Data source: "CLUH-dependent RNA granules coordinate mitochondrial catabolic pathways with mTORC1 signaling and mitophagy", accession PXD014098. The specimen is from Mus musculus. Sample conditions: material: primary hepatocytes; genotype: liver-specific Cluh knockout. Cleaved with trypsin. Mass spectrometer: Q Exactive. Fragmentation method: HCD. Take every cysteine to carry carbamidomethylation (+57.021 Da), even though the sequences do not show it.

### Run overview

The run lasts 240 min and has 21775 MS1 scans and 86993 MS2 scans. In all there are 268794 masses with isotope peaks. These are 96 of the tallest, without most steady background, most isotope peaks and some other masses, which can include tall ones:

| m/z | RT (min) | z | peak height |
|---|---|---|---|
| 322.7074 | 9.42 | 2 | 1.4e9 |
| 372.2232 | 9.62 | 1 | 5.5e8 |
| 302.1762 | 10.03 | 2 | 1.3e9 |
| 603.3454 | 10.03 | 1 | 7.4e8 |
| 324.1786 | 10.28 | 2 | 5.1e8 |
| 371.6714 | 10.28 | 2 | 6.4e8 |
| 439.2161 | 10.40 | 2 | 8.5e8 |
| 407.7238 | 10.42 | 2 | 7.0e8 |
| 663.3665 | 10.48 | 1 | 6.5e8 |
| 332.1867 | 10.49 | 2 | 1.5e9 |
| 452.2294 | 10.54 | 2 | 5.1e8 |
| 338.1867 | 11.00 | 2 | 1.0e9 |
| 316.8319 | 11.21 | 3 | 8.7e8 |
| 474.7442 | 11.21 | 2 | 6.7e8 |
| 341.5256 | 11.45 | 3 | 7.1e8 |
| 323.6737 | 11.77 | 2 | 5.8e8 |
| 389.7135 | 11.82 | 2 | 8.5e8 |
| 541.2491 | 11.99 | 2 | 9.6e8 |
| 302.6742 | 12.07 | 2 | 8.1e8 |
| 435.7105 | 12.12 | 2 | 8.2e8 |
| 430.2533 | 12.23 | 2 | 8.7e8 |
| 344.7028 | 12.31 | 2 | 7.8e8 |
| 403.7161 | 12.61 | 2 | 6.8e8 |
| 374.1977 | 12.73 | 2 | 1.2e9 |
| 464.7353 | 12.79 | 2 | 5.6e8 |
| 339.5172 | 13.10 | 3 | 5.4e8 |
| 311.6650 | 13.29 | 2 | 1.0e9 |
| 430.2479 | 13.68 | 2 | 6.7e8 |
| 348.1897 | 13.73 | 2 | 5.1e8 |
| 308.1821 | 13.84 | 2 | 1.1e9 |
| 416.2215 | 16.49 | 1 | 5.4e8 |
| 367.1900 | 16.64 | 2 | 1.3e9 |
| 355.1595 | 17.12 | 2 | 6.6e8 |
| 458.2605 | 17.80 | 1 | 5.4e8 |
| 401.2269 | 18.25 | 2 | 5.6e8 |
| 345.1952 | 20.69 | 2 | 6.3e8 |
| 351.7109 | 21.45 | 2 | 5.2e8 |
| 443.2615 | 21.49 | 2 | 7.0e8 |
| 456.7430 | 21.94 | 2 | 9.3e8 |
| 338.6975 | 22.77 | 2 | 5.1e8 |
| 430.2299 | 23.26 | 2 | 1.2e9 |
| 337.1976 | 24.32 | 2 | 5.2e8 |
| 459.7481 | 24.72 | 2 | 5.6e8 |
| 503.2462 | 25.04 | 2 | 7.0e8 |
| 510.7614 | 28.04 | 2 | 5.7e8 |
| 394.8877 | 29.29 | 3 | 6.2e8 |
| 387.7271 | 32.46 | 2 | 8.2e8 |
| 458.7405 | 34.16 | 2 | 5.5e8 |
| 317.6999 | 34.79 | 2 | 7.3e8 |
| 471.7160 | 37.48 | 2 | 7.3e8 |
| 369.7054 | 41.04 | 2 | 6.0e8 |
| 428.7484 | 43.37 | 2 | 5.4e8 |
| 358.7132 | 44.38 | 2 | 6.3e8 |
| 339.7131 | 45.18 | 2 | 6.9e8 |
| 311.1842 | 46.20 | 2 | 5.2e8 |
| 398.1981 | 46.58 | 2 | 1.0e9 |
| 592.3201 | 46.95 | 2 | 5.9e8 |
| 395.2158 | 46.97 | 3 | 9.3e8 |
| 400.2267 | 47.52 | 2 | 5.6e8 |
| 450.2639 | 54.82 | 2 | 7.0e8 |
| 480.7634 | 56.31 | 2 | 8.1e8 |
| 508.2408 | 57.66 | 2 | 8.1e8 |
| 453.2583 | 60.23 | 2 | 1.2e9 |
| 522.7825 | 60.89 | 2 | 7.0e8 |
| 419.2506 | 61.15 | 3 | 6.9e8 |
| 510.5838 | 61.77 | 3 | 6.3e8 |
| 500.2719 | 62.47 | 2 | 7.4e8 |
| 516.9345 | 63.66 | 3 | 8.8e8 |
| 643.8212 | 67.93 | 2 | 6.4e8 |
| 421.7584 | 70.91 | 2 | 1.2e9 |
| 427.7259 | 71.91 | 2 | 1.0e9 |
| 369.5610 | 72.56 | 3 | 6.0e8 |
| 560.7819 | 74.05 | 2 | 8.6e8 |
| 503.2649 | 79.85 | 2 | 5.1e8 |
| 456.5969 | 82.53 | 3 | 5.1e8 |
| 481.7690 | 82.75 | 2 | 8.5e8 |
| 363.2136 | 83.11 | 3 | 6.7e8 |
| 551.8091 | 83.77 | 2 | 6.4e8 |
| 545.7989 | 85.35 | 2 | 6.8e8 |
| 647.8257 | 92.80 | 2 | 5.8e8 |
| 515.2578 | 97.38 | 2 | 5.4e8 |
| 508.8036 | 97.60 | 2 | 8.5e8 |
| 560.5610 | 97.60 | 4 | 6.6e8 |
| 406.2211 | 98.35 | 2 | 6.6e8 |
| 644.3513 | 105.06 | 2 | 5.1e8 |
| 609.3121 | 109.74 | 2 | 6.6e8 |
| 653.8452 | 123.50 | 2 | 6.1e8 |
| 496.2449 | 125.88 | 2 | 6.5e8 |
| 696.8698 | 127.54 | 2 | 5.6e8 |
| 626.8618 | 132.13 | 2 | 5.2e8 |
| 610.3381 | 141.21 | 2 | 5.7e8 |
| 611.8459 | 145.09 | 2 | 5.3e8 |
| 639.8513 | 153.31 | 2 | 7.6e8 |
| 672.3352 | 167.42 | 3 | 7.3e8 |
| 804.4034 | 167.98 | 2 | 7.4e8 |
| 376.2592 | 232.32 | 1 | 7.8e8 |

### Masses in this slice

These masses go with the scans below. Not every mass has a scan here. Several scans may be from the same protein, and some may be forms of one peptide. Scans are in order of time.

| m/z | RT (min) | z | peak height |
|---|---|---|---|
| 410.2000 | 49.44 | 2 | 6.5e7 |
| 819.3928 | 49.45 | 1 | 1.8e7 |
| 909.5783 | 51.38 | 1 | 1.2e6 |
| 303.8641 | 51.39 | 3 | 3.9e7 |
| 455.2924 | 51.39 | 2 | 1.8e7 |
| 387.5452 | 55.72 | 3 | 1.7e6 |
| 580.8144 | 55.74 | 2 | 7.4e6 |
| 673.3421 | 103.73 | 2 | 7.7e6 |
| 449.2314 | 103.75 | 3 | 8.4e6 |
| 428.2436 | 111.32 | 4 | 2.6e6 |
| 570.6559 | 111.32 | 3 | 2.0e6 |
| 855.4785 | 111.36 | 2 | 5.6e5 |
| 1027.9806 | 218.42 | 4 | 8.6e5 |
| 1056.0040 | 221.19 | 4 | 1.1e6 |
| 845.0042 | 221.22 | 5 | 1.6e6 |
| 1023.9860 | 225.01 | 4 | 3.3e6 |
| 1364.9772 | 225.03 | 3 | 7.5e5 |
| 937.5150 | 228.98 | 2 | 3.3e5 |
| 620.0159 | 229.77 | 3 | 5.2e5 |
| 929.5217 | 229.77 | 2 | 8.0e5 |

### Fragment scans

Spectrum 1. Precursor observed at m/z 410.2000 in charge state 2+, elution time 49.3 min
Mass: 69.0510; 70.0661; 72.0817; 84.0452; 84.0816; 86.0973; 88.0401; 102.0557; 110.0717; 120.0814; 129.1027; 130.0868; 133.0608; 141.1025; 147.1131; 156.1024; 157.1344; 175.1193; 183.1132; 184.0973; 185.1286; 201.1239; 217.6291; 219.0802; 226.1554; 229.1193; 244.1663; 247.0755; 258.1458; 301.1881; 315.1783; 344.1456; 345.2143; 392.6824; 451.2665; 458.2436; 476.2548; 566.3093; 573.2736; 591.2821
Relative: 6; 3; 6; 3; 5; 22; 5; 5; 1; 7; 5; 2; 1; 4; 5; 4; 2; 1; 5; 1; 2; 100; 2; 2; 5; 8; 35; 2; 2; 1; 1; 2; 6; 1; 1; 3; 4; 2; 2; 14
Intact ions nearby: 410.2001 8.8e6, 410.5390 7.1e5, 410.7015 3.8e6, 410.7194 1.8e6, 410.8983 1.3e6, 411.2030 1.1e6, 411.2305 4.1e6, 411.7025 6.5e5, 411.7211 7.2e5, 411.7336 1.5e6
Peak identities: y1 +K at 147.1131 | y2 +P at 244.1663 | y3 +T at 345.2143 | y4 +M at 476.2548 | y5 +D at 591.2821 | b2 +DI at 229.1193 | b3 +D at 344.1456 | y1-H2O at 129.1027 | y1-NH3 at 130.0868 | y2-H2O at 226.1554 | y4-H2O at 458.2436 | y5-H2O at 573.2736 | a1 at 88.0401 | a2 at 201.1239 | int DM-CO at 219.0802 | int DM at 247.0755 | imm. P at 70.0661 | imm. K-NH3 at 84.0816 | imm. L/I at 86.0973
Candidates, best first:
- DIDMTPK - 0.99

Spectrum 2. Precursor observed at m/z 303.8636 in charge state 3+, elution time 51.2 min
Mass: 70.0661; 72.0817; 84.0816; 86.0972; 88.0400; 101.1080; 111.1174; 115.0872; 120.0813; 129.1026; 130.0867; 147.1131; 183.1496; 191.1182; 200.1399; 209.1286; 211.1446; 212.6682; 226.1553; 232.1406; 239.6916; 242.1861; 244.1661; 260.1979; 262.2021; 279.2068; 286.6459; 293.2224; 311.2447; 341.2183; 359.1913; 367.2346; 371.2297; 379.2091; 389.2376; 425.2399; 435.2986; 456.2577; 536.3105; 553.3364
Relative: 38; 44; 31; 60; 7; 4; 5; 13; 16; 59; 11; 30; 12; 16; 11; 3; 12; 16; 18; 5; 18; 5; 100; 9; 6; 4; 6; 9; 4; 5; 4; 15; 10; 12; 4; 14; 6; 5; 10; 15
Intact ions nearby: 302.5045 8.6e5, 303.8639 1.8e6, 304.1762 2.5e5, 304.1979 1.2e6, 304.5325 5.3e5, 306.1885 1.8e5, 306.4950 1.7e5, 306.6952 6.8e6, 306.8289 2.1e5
Peak identities: y1 +K at 147.1131 | y2 +P at 244.1661 | y3 +D at 359.1913 | y5(3+) +LV at 191.1182 | b2 +LK at 242.1861 | y1-H2O at 129.1026 | y1-NH3 at 130.0867 | y2-H2O at 226.1553 | y5-H2O at 553.3364 | b4-NH3 at 435.2986 | a3 at 311.2447 | int PL-CO at 183.1496 | int PL at 211.1446 | int PLVD at 425.2399 | imm. P at 70.0661 | imm. V at 72.0817 | imm. K-NH3 at 84.0816 | imm. L/I at 86.0972 | imm. D at 88.0400 | imm. K at 101.1080
Candidates, best first:
- LKPLVDPK - 0.99

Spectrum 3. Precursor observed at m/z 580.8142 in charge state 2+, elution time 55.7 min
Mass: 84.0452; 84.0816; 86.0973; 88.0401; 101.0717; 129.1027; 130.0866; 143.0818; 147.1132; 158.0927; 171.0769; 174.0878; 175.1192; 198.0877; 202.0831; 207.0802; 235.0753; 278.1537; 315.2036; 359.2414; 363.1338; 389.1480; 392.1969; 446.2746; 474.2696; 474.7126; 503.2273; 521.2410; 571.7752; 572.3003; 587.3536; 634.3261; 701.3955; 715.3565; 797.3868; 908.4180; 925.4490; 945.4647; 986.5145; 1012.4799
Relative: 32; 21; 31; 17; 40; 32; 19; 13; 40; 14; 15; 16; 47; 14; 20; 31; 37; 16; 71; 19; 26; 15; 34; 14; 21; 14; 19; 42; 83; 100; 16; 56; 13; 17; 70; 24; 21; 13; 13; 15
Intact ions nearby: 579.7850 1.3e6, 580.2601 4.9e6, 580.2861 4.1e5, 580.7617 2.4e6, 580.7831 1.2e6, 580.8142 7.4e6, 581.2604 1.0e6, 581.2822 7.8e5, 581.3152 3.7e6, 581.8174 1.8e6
Peak identities: y1 +R at 175.1192 | y3 +LA at 359.2414 | y4 +S at 446.2746 | b6 at 715.3565 | b9 +SLA at 986.5145 | y1-NH3 at 158.0927 | p-NH3(2+) at 572.3003 | imm. E-H2O at 84.0452 | imm. L/I at 86.0973
Candidates, best first:
- RICVGESLAR - 0.90
Further peaks fit a co-eluting peptide: M(ox)SQYLENMK, charge 2, m/z 580.26; its peaks: y1 at 147.1132 | b2 at 235.0753 | y2 at 278.1537 | b3 at 363.1338 | y3 at 392.1969 | y4 at 521.2410 | y5 at 634.3261 | y6 at 797.3868 | y7 at 925.4490 | y8 at 1012.4799

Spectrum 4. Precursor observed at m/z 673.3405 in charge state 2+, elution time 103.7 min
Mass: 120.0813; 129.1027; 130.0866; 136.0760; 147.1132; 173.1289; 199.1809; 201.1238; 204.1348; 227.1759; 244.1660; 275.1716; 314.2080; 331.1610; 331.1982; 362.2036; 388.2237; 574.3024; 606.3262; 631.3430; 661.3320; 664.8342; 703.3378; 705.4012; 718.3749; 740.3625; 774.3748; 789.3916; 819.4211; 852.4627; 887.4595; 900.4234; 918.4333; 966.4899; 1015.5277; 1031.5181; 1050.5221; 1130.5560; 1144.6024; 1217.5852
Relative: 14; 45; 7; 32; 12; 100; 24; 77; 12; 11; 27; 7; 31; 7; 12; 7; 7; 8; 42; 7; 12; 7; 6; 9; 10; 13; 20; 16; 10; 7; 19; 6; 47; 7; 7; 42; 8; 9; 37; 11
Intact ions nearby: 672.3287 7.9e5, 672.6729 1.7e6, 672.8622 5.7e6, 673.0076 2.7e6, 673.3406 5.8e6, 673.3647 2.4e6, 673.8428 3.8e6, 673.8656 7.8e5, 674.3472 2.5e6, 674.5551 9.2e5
Peak identities: y1 +K at 147.1132 | y2 +G at 204.1348 | y3 +A at 275.1716 | y4 +S at 362.2036 | y6 +PF at 606.3262 | y7 +V at 705.4012 | y8 +F at 852.4627 | y9 +Y at 1015.5277 | y10 +D at 1130.5560 | y11 +S at 1217.5852 | b3 +KSD at 331.1610 | b6 +YFV at 740.3625 | y1-H2O at 129.1027 | y1-NH3 at 130.0866 | p-NH3(2+) at 664.8342 | imm. F at 120.0813 | imm. Y at 136.0760
Candidates, best first:
- KSDYFVPFSAGK - 0.99
Further peaks fit a co-eluting peptide: TVIIEQSWGSPK, charge 2, m/z 672.86; its peaks: b2 at 201.1238 | y2 at 244.1660 | b3 at 314.2080 | y3 at 331.1982 | y5 at 574.3024 | y6 at 661.3320 | y7 at 789.3916 | y8 at 918.4333 | y9 at 1031.5181 | y10 at 1144.6024

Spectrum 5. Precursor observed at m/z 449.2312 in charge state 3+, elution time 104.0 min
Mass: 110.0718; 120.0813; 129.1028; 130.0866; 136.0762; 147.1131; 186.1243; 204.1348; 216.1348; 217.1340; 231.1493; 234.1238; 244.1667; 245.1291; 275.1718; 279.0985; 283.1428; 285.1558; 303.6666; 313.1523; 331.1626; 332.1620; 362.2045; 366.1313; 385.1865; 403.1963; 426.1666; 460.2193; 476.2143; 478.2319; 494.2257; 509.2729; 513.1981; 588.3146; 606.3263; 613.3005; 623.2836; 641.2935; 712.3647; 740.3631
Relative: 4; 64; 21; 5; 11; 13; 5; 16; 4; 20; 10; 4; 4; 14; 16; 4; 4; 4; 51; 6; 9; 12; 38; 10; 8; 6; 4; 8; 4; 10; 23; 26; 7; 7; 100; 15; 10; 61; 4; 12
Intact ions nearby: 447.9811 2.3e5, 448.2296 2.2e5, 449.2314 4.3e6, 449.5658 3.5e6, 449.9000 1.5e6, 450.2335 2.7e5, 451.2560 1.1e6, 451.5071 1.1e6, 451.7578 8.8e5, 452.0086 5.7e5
Same neutral mass as scan 4, at another charge and at about the same time. Shared peaks include scan 4's b3, b6, y1, y2, y3, y4 and y6.
Peak identities: y1 +K at 147.1131 | y2 +G at 204.1348 | y3 +A at 275.1718 | y4 +S at 362.2045 | y5 +F at 509.2729 | y6 +P at 606.3263 | y6(2+) at 303.6666 | b2 +KS at 216.1348 | b3 +D at 331.1626 | b4 +Y at 494.2257 | b5 +F at 641.2935 | b6 +V at 740.3631 | y1-H2O at 129.1028 | y1-NH3 at 130.0866 | y2-H2O at 186.1243 | y6-H2O at 588.3146 | b3-H2O at 313.1523 | b4-H2O at 476.2143 | b5-H2O at 623.2836 | a5 at 613.3005 | a6 at 712.3647 | int PF-CO at 217.1340 | int PF at 245.1291 | int DY at 279.0985 | int PFS at 332.1620 | int SDY at 366.1313 | int PFSA at 403.1963 | int DYF at 426.1666 | int PFSAG at 460.2193 | int SDYF at 513.1981 | imm. F at 120.0813 | imm. Y at 136.0762
Candidates, best first:
- KSDYFVPFSAGK - 0.99

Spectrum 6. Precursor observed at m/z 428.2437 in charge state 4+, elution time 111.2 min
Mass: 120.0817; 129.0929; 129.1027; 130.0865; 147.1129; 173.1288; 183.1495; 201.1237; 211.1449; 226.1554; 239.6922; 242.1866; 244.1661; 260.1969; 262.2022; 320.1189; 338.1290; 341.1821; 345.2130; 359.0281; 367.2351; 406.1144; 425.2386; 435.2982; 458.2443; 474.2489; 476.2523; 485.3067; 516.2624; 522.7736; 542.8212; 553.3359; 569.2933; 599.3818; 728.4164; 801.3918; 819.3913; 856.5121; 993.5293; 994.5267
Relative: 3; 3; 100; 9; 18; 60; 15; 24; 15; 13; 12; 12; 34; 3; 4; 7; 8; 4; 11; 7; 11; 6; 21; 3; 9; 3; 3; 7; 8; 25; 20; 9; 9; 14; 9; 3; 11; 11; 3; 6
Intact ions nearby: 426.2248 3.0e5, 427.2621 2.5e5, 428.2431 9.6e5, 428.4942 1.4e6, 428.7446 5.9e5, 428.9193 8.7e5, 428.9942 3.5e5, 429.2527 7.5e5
Compared with scan 2, the neutral mass is about 800.38 Da heavier. Recurring here: scan 2's b2, y1 and y2.
Peak identities: y1 +K at 147.1129 | y2 +P at 244.1661 | y3 +T at 345.2130 | y4 +M at 476.2523 | y7 +DID at 819.3913 | y8(2+) +K at 474.2489 | y9(2+) +P at 522.7736 | b2 +LK at 242.1866 | y1-H2O at 129.1027 | y1-NH3 at 130.0865 | y2-H2O at 226.1554 | y4-H2O at 458.2443 | b4-NH3 at 435.2982 | int DPK at 341.1821 | int PLVD at 425.2386 | int PKDID at 569.2933
Candidates, best first:
- LKPLVDPKDIDMTPK - 0.99

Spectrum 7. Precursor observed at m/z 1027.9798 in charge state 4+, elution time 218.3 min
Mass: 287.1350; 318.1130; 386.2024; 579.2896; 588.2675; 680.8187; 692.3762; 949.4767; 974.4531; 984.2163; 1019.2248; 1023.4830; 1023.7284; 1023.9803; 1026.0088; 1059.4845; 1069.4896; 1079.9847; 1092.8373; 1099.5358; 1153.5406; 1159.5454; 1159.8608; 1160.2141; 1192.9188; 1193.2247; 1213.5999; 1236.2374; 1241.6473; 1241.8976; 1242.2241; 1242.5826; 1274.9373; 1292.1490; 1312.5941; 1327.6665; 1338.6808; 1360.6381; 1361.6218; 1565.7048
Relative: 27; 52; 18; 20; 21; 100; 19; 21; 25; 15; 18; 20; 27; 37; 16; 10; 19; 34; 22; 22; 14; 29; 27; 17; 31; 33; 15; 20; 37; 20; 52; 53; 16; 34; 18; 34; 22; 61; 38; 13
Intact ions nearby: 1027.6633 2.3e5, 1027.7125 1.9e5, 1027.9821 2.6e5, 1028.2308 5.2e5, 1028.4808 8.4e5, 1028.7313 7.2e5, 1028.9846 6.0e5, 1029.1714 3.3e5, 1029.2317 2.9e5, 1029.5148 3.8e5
Peak identities: y5 at 579.2896 | y9 at 1069.4896 | y12 +PGH at 1360.6381 | y12(2+) at 680.8187 | y17(2+) at 974.4531 | y19(2+) +PN at 1079.9847 | y20(2+) +F at 1153.5406 | y33(3+) at 1241.8976 | y34(3+) +V at 1274.9373 | b3 +GTQ at 287.1350 | b4 +V at 386.2024 | p-H2O(4+) at 1023.4830 | p-NH3(4+) at 1023.7284 | int PEVFD at 588.2675 | p-NH3(4+) M+1 at 1023.9803 | y33(3+) M+1 at 1242.2241
Candidates, best first:
- GTQVM(ox)TSLTSVLHDSTEFPNPEVFDPGHFLDDNGNFK - 0.60

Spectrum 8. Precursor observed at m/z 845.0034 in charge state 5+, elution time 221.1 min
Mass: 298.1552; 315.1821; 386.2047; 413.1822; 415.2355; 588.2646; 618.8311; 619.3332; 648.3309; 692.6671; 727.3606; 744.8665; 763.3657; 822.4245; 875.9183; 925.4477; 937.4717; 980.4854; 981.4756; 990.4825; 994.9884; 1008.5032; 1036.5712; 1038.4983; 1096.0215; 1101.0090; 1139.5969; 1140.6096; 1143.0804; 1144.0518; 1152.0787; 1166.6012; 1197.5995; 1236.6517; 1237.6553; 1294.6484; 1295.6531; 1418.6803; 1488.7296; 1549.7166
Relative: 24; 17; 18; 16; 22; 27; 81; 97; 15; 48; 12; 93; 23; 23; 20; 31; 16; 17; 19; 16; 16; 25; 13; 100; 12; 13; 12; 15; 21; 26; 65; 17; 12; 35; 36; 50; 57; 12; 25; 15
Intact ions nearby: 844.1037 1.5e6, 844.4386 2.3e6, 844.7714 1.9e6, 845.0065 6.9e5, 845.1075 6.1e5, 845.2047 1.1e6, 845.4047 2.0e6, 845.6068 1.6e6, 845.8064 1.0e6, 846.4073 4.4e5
Peak identities: y7 at 822.4245 | y10 +FLD at 1197.5995 | y13 +PGH at 1488.7296 | y13(2+) at 744.8665 | y15(2+) +FD at 875.9183 | y16(2+) +V at 925.4477 | y18(2+) +PE at 1038.4983 | y18(3+) at 692.6671 | y20(2+) +PN at 1144.0518 | b4 at 386.2047 | y27-H2O(2+) at 1549.7166 | b14-NH3(2+) at 727.3606 | int PEVFD at 588.2646
Candidates, best first:
- GTQVMTSLTSVLHDSTEFPNPEVFDPGHFLDDNGNFKK - 0.60
Further peaks fit a co-eluting peptide: WKPWEPLVEEPPANQWKWPI, charge 3, m/z 844.10; its peaks: b2 at 315.1821 | y3 at 415.2355 | b8 at 1036.5712 | y9 at 1139.5969 | y10 at 1236.6517 | b10 at 1294.6484

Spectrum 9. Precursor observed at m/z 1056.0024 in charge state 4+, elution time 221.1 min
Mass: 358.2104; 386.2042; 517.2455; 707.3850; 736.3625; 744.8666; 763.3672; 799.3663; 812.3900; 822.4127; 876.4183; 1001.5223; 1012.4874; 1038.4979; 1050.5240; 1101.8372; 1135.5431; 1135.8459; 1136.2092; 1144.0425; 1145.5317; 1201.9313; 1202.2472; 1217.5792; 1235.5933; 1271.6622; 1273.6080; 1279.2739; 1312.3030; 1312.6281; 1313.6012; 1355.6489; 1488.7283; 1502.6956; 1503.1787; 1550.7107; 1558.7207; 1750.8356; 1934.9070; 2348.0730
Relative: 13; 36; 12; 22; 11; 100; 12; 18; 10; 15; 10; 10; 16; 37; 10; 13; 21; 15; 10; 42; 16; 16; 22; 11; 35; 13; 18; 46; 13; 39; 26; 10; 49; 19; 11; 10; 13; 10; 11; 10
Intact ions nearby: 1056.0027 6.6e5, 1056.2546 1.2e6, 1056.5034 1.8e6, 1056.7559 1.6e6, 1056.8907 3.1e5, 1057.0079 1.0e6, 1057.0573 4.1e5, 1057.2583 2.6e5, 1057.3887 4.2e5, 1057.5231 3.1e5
Peak identities: y6 at 707.3850 | y7 +D at 822.4127 | y9 +LD at 1050.5240 | y13 at 1488.7283 | y13(2+) at 744.8666 | y15 +FD at 1750.8356 | y18(2+) +PEV at 1038.4979 | y20(2+) +PN at 1144.0425 | y21(2+) +F at 1217.5792 | y27(2+) at 1558.7207 | y33(3+) at 1235.5933 | y34(3+) +M at 1279.2739 | y35(3+) +V at 1312.3030 | b4 at 386.2042 | b5 +M at 517.2455 | b18 at 1934.9070 | a4 at 358.2104 | y35(3+) M+1 at 1312.6281
Candidates, best first:
- GTQVMTSLTSVLHDSTEFPNPEVFDPGHFLDDNGNFKK - 0.90

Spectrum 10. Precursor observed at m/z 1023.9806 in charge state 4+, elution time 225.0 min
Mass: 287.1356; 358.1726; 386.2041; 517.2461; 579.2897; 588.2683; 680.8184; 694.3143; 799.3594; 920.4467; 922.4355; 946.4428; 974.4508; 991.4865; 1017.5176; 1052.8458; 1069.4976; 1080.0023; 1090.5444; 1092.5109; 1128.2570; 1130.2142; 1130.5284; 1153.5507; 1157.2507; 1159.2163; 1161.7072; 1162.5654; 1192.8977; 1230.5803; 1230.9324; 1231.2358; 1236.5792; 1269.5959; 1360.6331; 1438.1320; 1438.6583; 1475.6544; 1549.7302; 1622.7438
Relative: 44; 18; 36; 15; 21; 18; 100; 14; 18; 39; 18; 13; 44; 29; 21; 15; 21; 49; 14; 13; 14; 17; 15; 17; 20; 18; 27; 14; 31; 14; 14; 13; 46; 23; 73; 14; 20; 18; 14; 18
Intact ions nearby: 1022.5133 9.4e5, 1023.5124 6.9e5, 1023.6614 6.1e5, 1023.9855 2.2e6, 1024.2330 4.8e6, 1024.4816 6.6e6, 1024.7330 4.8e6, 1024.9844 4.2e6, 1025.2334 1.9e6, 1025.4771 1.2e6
Compared with scan 9, this peptide measures about 128.09 Da lighter. The peaks in common include scan 9's b4 and b5. Shifted by that mass, divided by the ion's charge: scan 9's y6 to 579.2897 (y5 here), y7 to 694.3143 (y6 here), y9 to 922.4355 (y8 here), y13 to 1360.6331 (y12 here), y13(2+) to 680.8184 (y12(2+) here).
Peak identities: y5 at 579.2897 | y6 +D at 694.3143 | y8 +LD at 922.4355 | y9 +F at 1069.4976 | y12 +PGH at 1360.6331 | y12(2+) at 680.8184 | y13 +D at 1475.6544 | y14 +F at 1622.7438 | y17(2+) +PEV at 974.4508 | y19(2+) +PN at 1080.0023 | y20(2+) +F at 1153.5507 | y25(2+) at 1438.1320 | y29(3+) at 1092.5109 | y30(3+) +L at 1130.2142 | y31(3+) +S at 1159.2163 | y32(3+) +T at 1192.8977 | y33(3+) +M at 1236.5792 | y34(3+) +V at 1269.5959 | b3 +GTQ at 287.1356 | b4 +V at 386.2041 | b5 +M at 517.2461 | int PEVFD at 588.2683
Candidates, best first:
- GTQVMTSLTSVLHDSTEFPNPEVFDPGHFLDDNGNFK - 0.90

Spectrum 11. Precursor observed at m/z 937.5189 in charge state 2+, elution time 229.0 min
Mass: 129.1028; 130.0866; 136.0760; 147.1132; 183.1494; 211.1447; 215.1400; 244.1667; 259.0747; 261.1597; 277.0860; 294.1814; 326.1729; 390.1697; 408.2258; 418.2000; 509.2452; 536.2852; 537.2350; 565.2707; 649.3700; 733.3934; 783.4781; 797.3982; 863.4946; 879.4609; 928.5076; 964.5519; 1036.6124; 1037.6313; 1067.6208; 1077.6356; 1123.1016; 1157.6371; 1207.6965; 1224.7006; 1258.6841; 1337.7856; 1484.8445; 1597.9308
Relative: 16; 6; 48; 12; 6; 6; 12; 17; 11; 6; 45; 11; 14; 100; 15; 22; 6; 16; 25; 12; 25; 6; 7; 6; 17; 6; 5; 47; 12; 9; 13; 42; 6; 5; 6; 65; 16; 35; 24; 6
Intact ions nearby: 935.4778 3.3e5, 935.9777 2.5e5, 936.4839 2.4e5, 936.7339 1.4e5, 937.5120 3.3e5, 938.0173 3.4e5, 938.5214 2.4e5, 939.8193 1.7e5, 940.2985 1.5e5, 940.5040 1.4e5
Peak identities: y1 +K at 147.1132 | y2 +F at 294.1814 | y3 +N at 408.2258 | y4 +Q at 536.2852 | y5 +L at 649.3700 | y7 +TI at 863.4946 | y8 +T at 964.5519 | y9 +L at 1077.6356 | y10 +F at 1224.7006 | y11 +L at 1337.7856 | y12 +F at 1484.8445 | y13 +L at 1597.9308 | b2 +M(ox)E at 277.0860 | b3 +L at 390.1697 | b4 +F at 537.2350 | b6 +LF at 797.3982 | y1-H2O at 129.1028 | y1-NH3 at 130.0866 | b2-H2O at 259.0747 | b3-CH4SO at 326.1729 | b6-CH4SO at 733.3934 | a4 at 509.2452 | p-H2O(2+) at 928.5076 | int LT at 215.1400 | int LF at 261.1597
Candidates, best first:
- M(ox)ELFLFLTTILQNFK - 0.90

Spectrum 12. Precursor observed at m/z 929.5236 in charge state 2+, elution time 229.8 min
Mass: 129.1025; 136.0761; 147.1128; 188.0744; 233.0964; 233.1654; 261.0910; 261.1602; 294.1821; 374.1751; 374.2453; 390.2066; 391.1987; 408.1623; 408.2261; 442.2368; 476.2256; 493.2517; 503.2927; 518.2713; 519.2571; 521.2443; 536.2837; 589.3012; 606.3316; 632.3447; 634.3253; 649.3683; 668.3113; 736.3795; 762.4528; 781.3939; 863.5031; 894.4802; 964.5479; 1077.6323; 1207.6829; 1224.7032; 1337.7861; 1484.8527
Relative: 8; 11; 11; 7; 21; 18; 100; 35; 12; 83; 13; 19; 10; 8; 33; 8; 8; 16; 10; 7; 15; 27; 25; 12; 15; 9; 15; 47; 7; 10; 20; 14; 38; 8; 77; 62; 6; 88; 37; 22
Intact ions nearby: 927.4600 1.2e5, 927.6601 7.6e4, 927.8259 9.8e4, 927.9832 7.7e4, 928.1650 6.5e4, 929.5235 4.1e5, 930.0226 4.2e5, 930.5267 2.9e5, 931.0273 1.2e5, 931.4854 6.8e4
Against scan 11, the neutral mass is about 15.99 Da lighter. Shared peaks include that scan's y4, y5, y7, y8, y9, y10, y11 and y12. Moved by the same mass: that scan's b2 to 261.0910, b3 to 374.1751, b4 to 521.2443, b6 to 781.3939.
Peak identities: y1 +K at 147.1128 | y2 +F at 294.1821 | y3 +N at 408.2261 | y4 +Q at 536.2837 | y5 +L at 649.3683 | y6 +I at 762.4528 | y7 +T at 863.5031 | y8 +T at 964.5479 | y9 +L at 1077.6323 | y10 +F at 1224.7032 | y11 +L at 1337.7861 | y12 +F at 1484.8527 | b2 +ME at 261.0910 | b3 +L at 374.1751 | b4 +F at 521.2443 | b5 +L at 634.3253 | b6 +F at 781.3939 | b7 +L at 894.4802 | y1-H2O at 129.1025 | y3-NH3 at 391.1987 | y4-H2O at 518.2713 | y4-NH3 at 519.2571 | y5-NH3 at 632.3447 | y10-NH3 at 1207.6829 | a2 at 233.0964 | a4 at 493.2517 | a5 at 606.3316 | int LF-CO at 233.1654 | int LF at 261.1602 | int LFL at 374.2453
Candidates, best first:
- MELFLFLTTILQNFK - 0.90

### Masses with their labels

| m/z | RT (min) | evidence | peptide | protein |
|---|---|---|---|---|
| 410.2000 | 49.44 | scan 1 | DIDMTPK | Cyp2c40 |
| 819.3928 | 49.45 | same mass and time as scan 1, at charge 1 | DIDMTPK | Cyp2c40 |
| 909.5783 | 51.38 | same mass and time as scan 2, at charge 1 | LKPLVDPK | Cyp2c40 |
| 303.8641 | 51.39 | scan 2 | LKPLVDPK | Cyp2c40 |
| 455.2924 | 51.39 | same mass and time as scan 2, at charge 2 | LKPLVDPK | Cyp2c40 |
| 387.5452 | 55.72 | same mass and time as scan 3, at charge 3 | RICVGESLAR | Cyp2c40 |
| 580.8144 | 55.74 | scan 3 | RICVGESLAR | Cyp2c40 |
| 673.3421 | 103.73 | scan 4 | KSDYFVPFSAGK | Cyp2c40 |
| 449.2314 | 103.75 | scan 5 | KSDYFVPFSAGK | Cyp2c40 |
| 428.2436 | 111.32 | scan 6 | LKPLVDPKDIDMTPK | Cyp2c40 |
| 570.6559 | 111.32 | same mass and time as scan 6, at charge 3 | LKPLVDPKDIDMTPK | Cyp2c40 |
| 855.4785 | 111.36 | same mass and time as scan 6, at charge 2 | LKPLVDPKDIDMTPK | Cyp2c40 |
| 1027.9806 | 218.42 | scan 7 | GTQVM(ox)TSLTSVLHDSTEFPNPEVFDPGHFLDDNGNFK (uncertain) | Cyp2c40, if the peptide is right |
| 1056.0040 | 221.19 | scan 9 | GTQVMTSLTSVLHDSTEFPNPEVFDPGHFLDDNGNFKK | Cyp2c40 |
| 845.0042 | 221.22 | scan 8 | GTQVMTSLTSVLHDSTEFPNPEVFDPGHFLDDNGNFKK (uncertain) | Cyp2c40, if the peptide is right |
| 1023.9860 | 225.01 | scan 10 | GTQVMTSLTSVLHDSTEFPNPEVFDPGHFLDDNGNFK | Cyp2c40 |
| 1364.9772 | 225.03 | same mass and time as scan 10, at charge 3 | GTQVMTSLTSVLHDSTEFPNPEVFDPGHFLDDNGNFK | Cyp2c40 |
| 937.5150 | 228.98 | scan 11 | M(ox)ELFLFLTTILQNFK | Cyp2c40 (or a close relative) |
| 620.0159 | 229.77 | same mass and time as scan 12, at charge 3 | MELFLFLTTILQNFK | Cyp2c40 (or a close relative) |
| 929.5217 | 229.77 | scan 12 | MELFLFLTTILQNFK | Cyp2c40 (or a close relative) |

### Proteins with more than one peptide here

- Scans 1, 2, 3, 4, 5, 6, 9, 10, 11 and 12: 8 peptides of Cytochrome P450 2C40 (Cyp2c40, P56657). These scans cover residues 384-472 of its 491 residues. 1 of the peptides could also come from a close relative. Scans 7 and 8 may belong here too.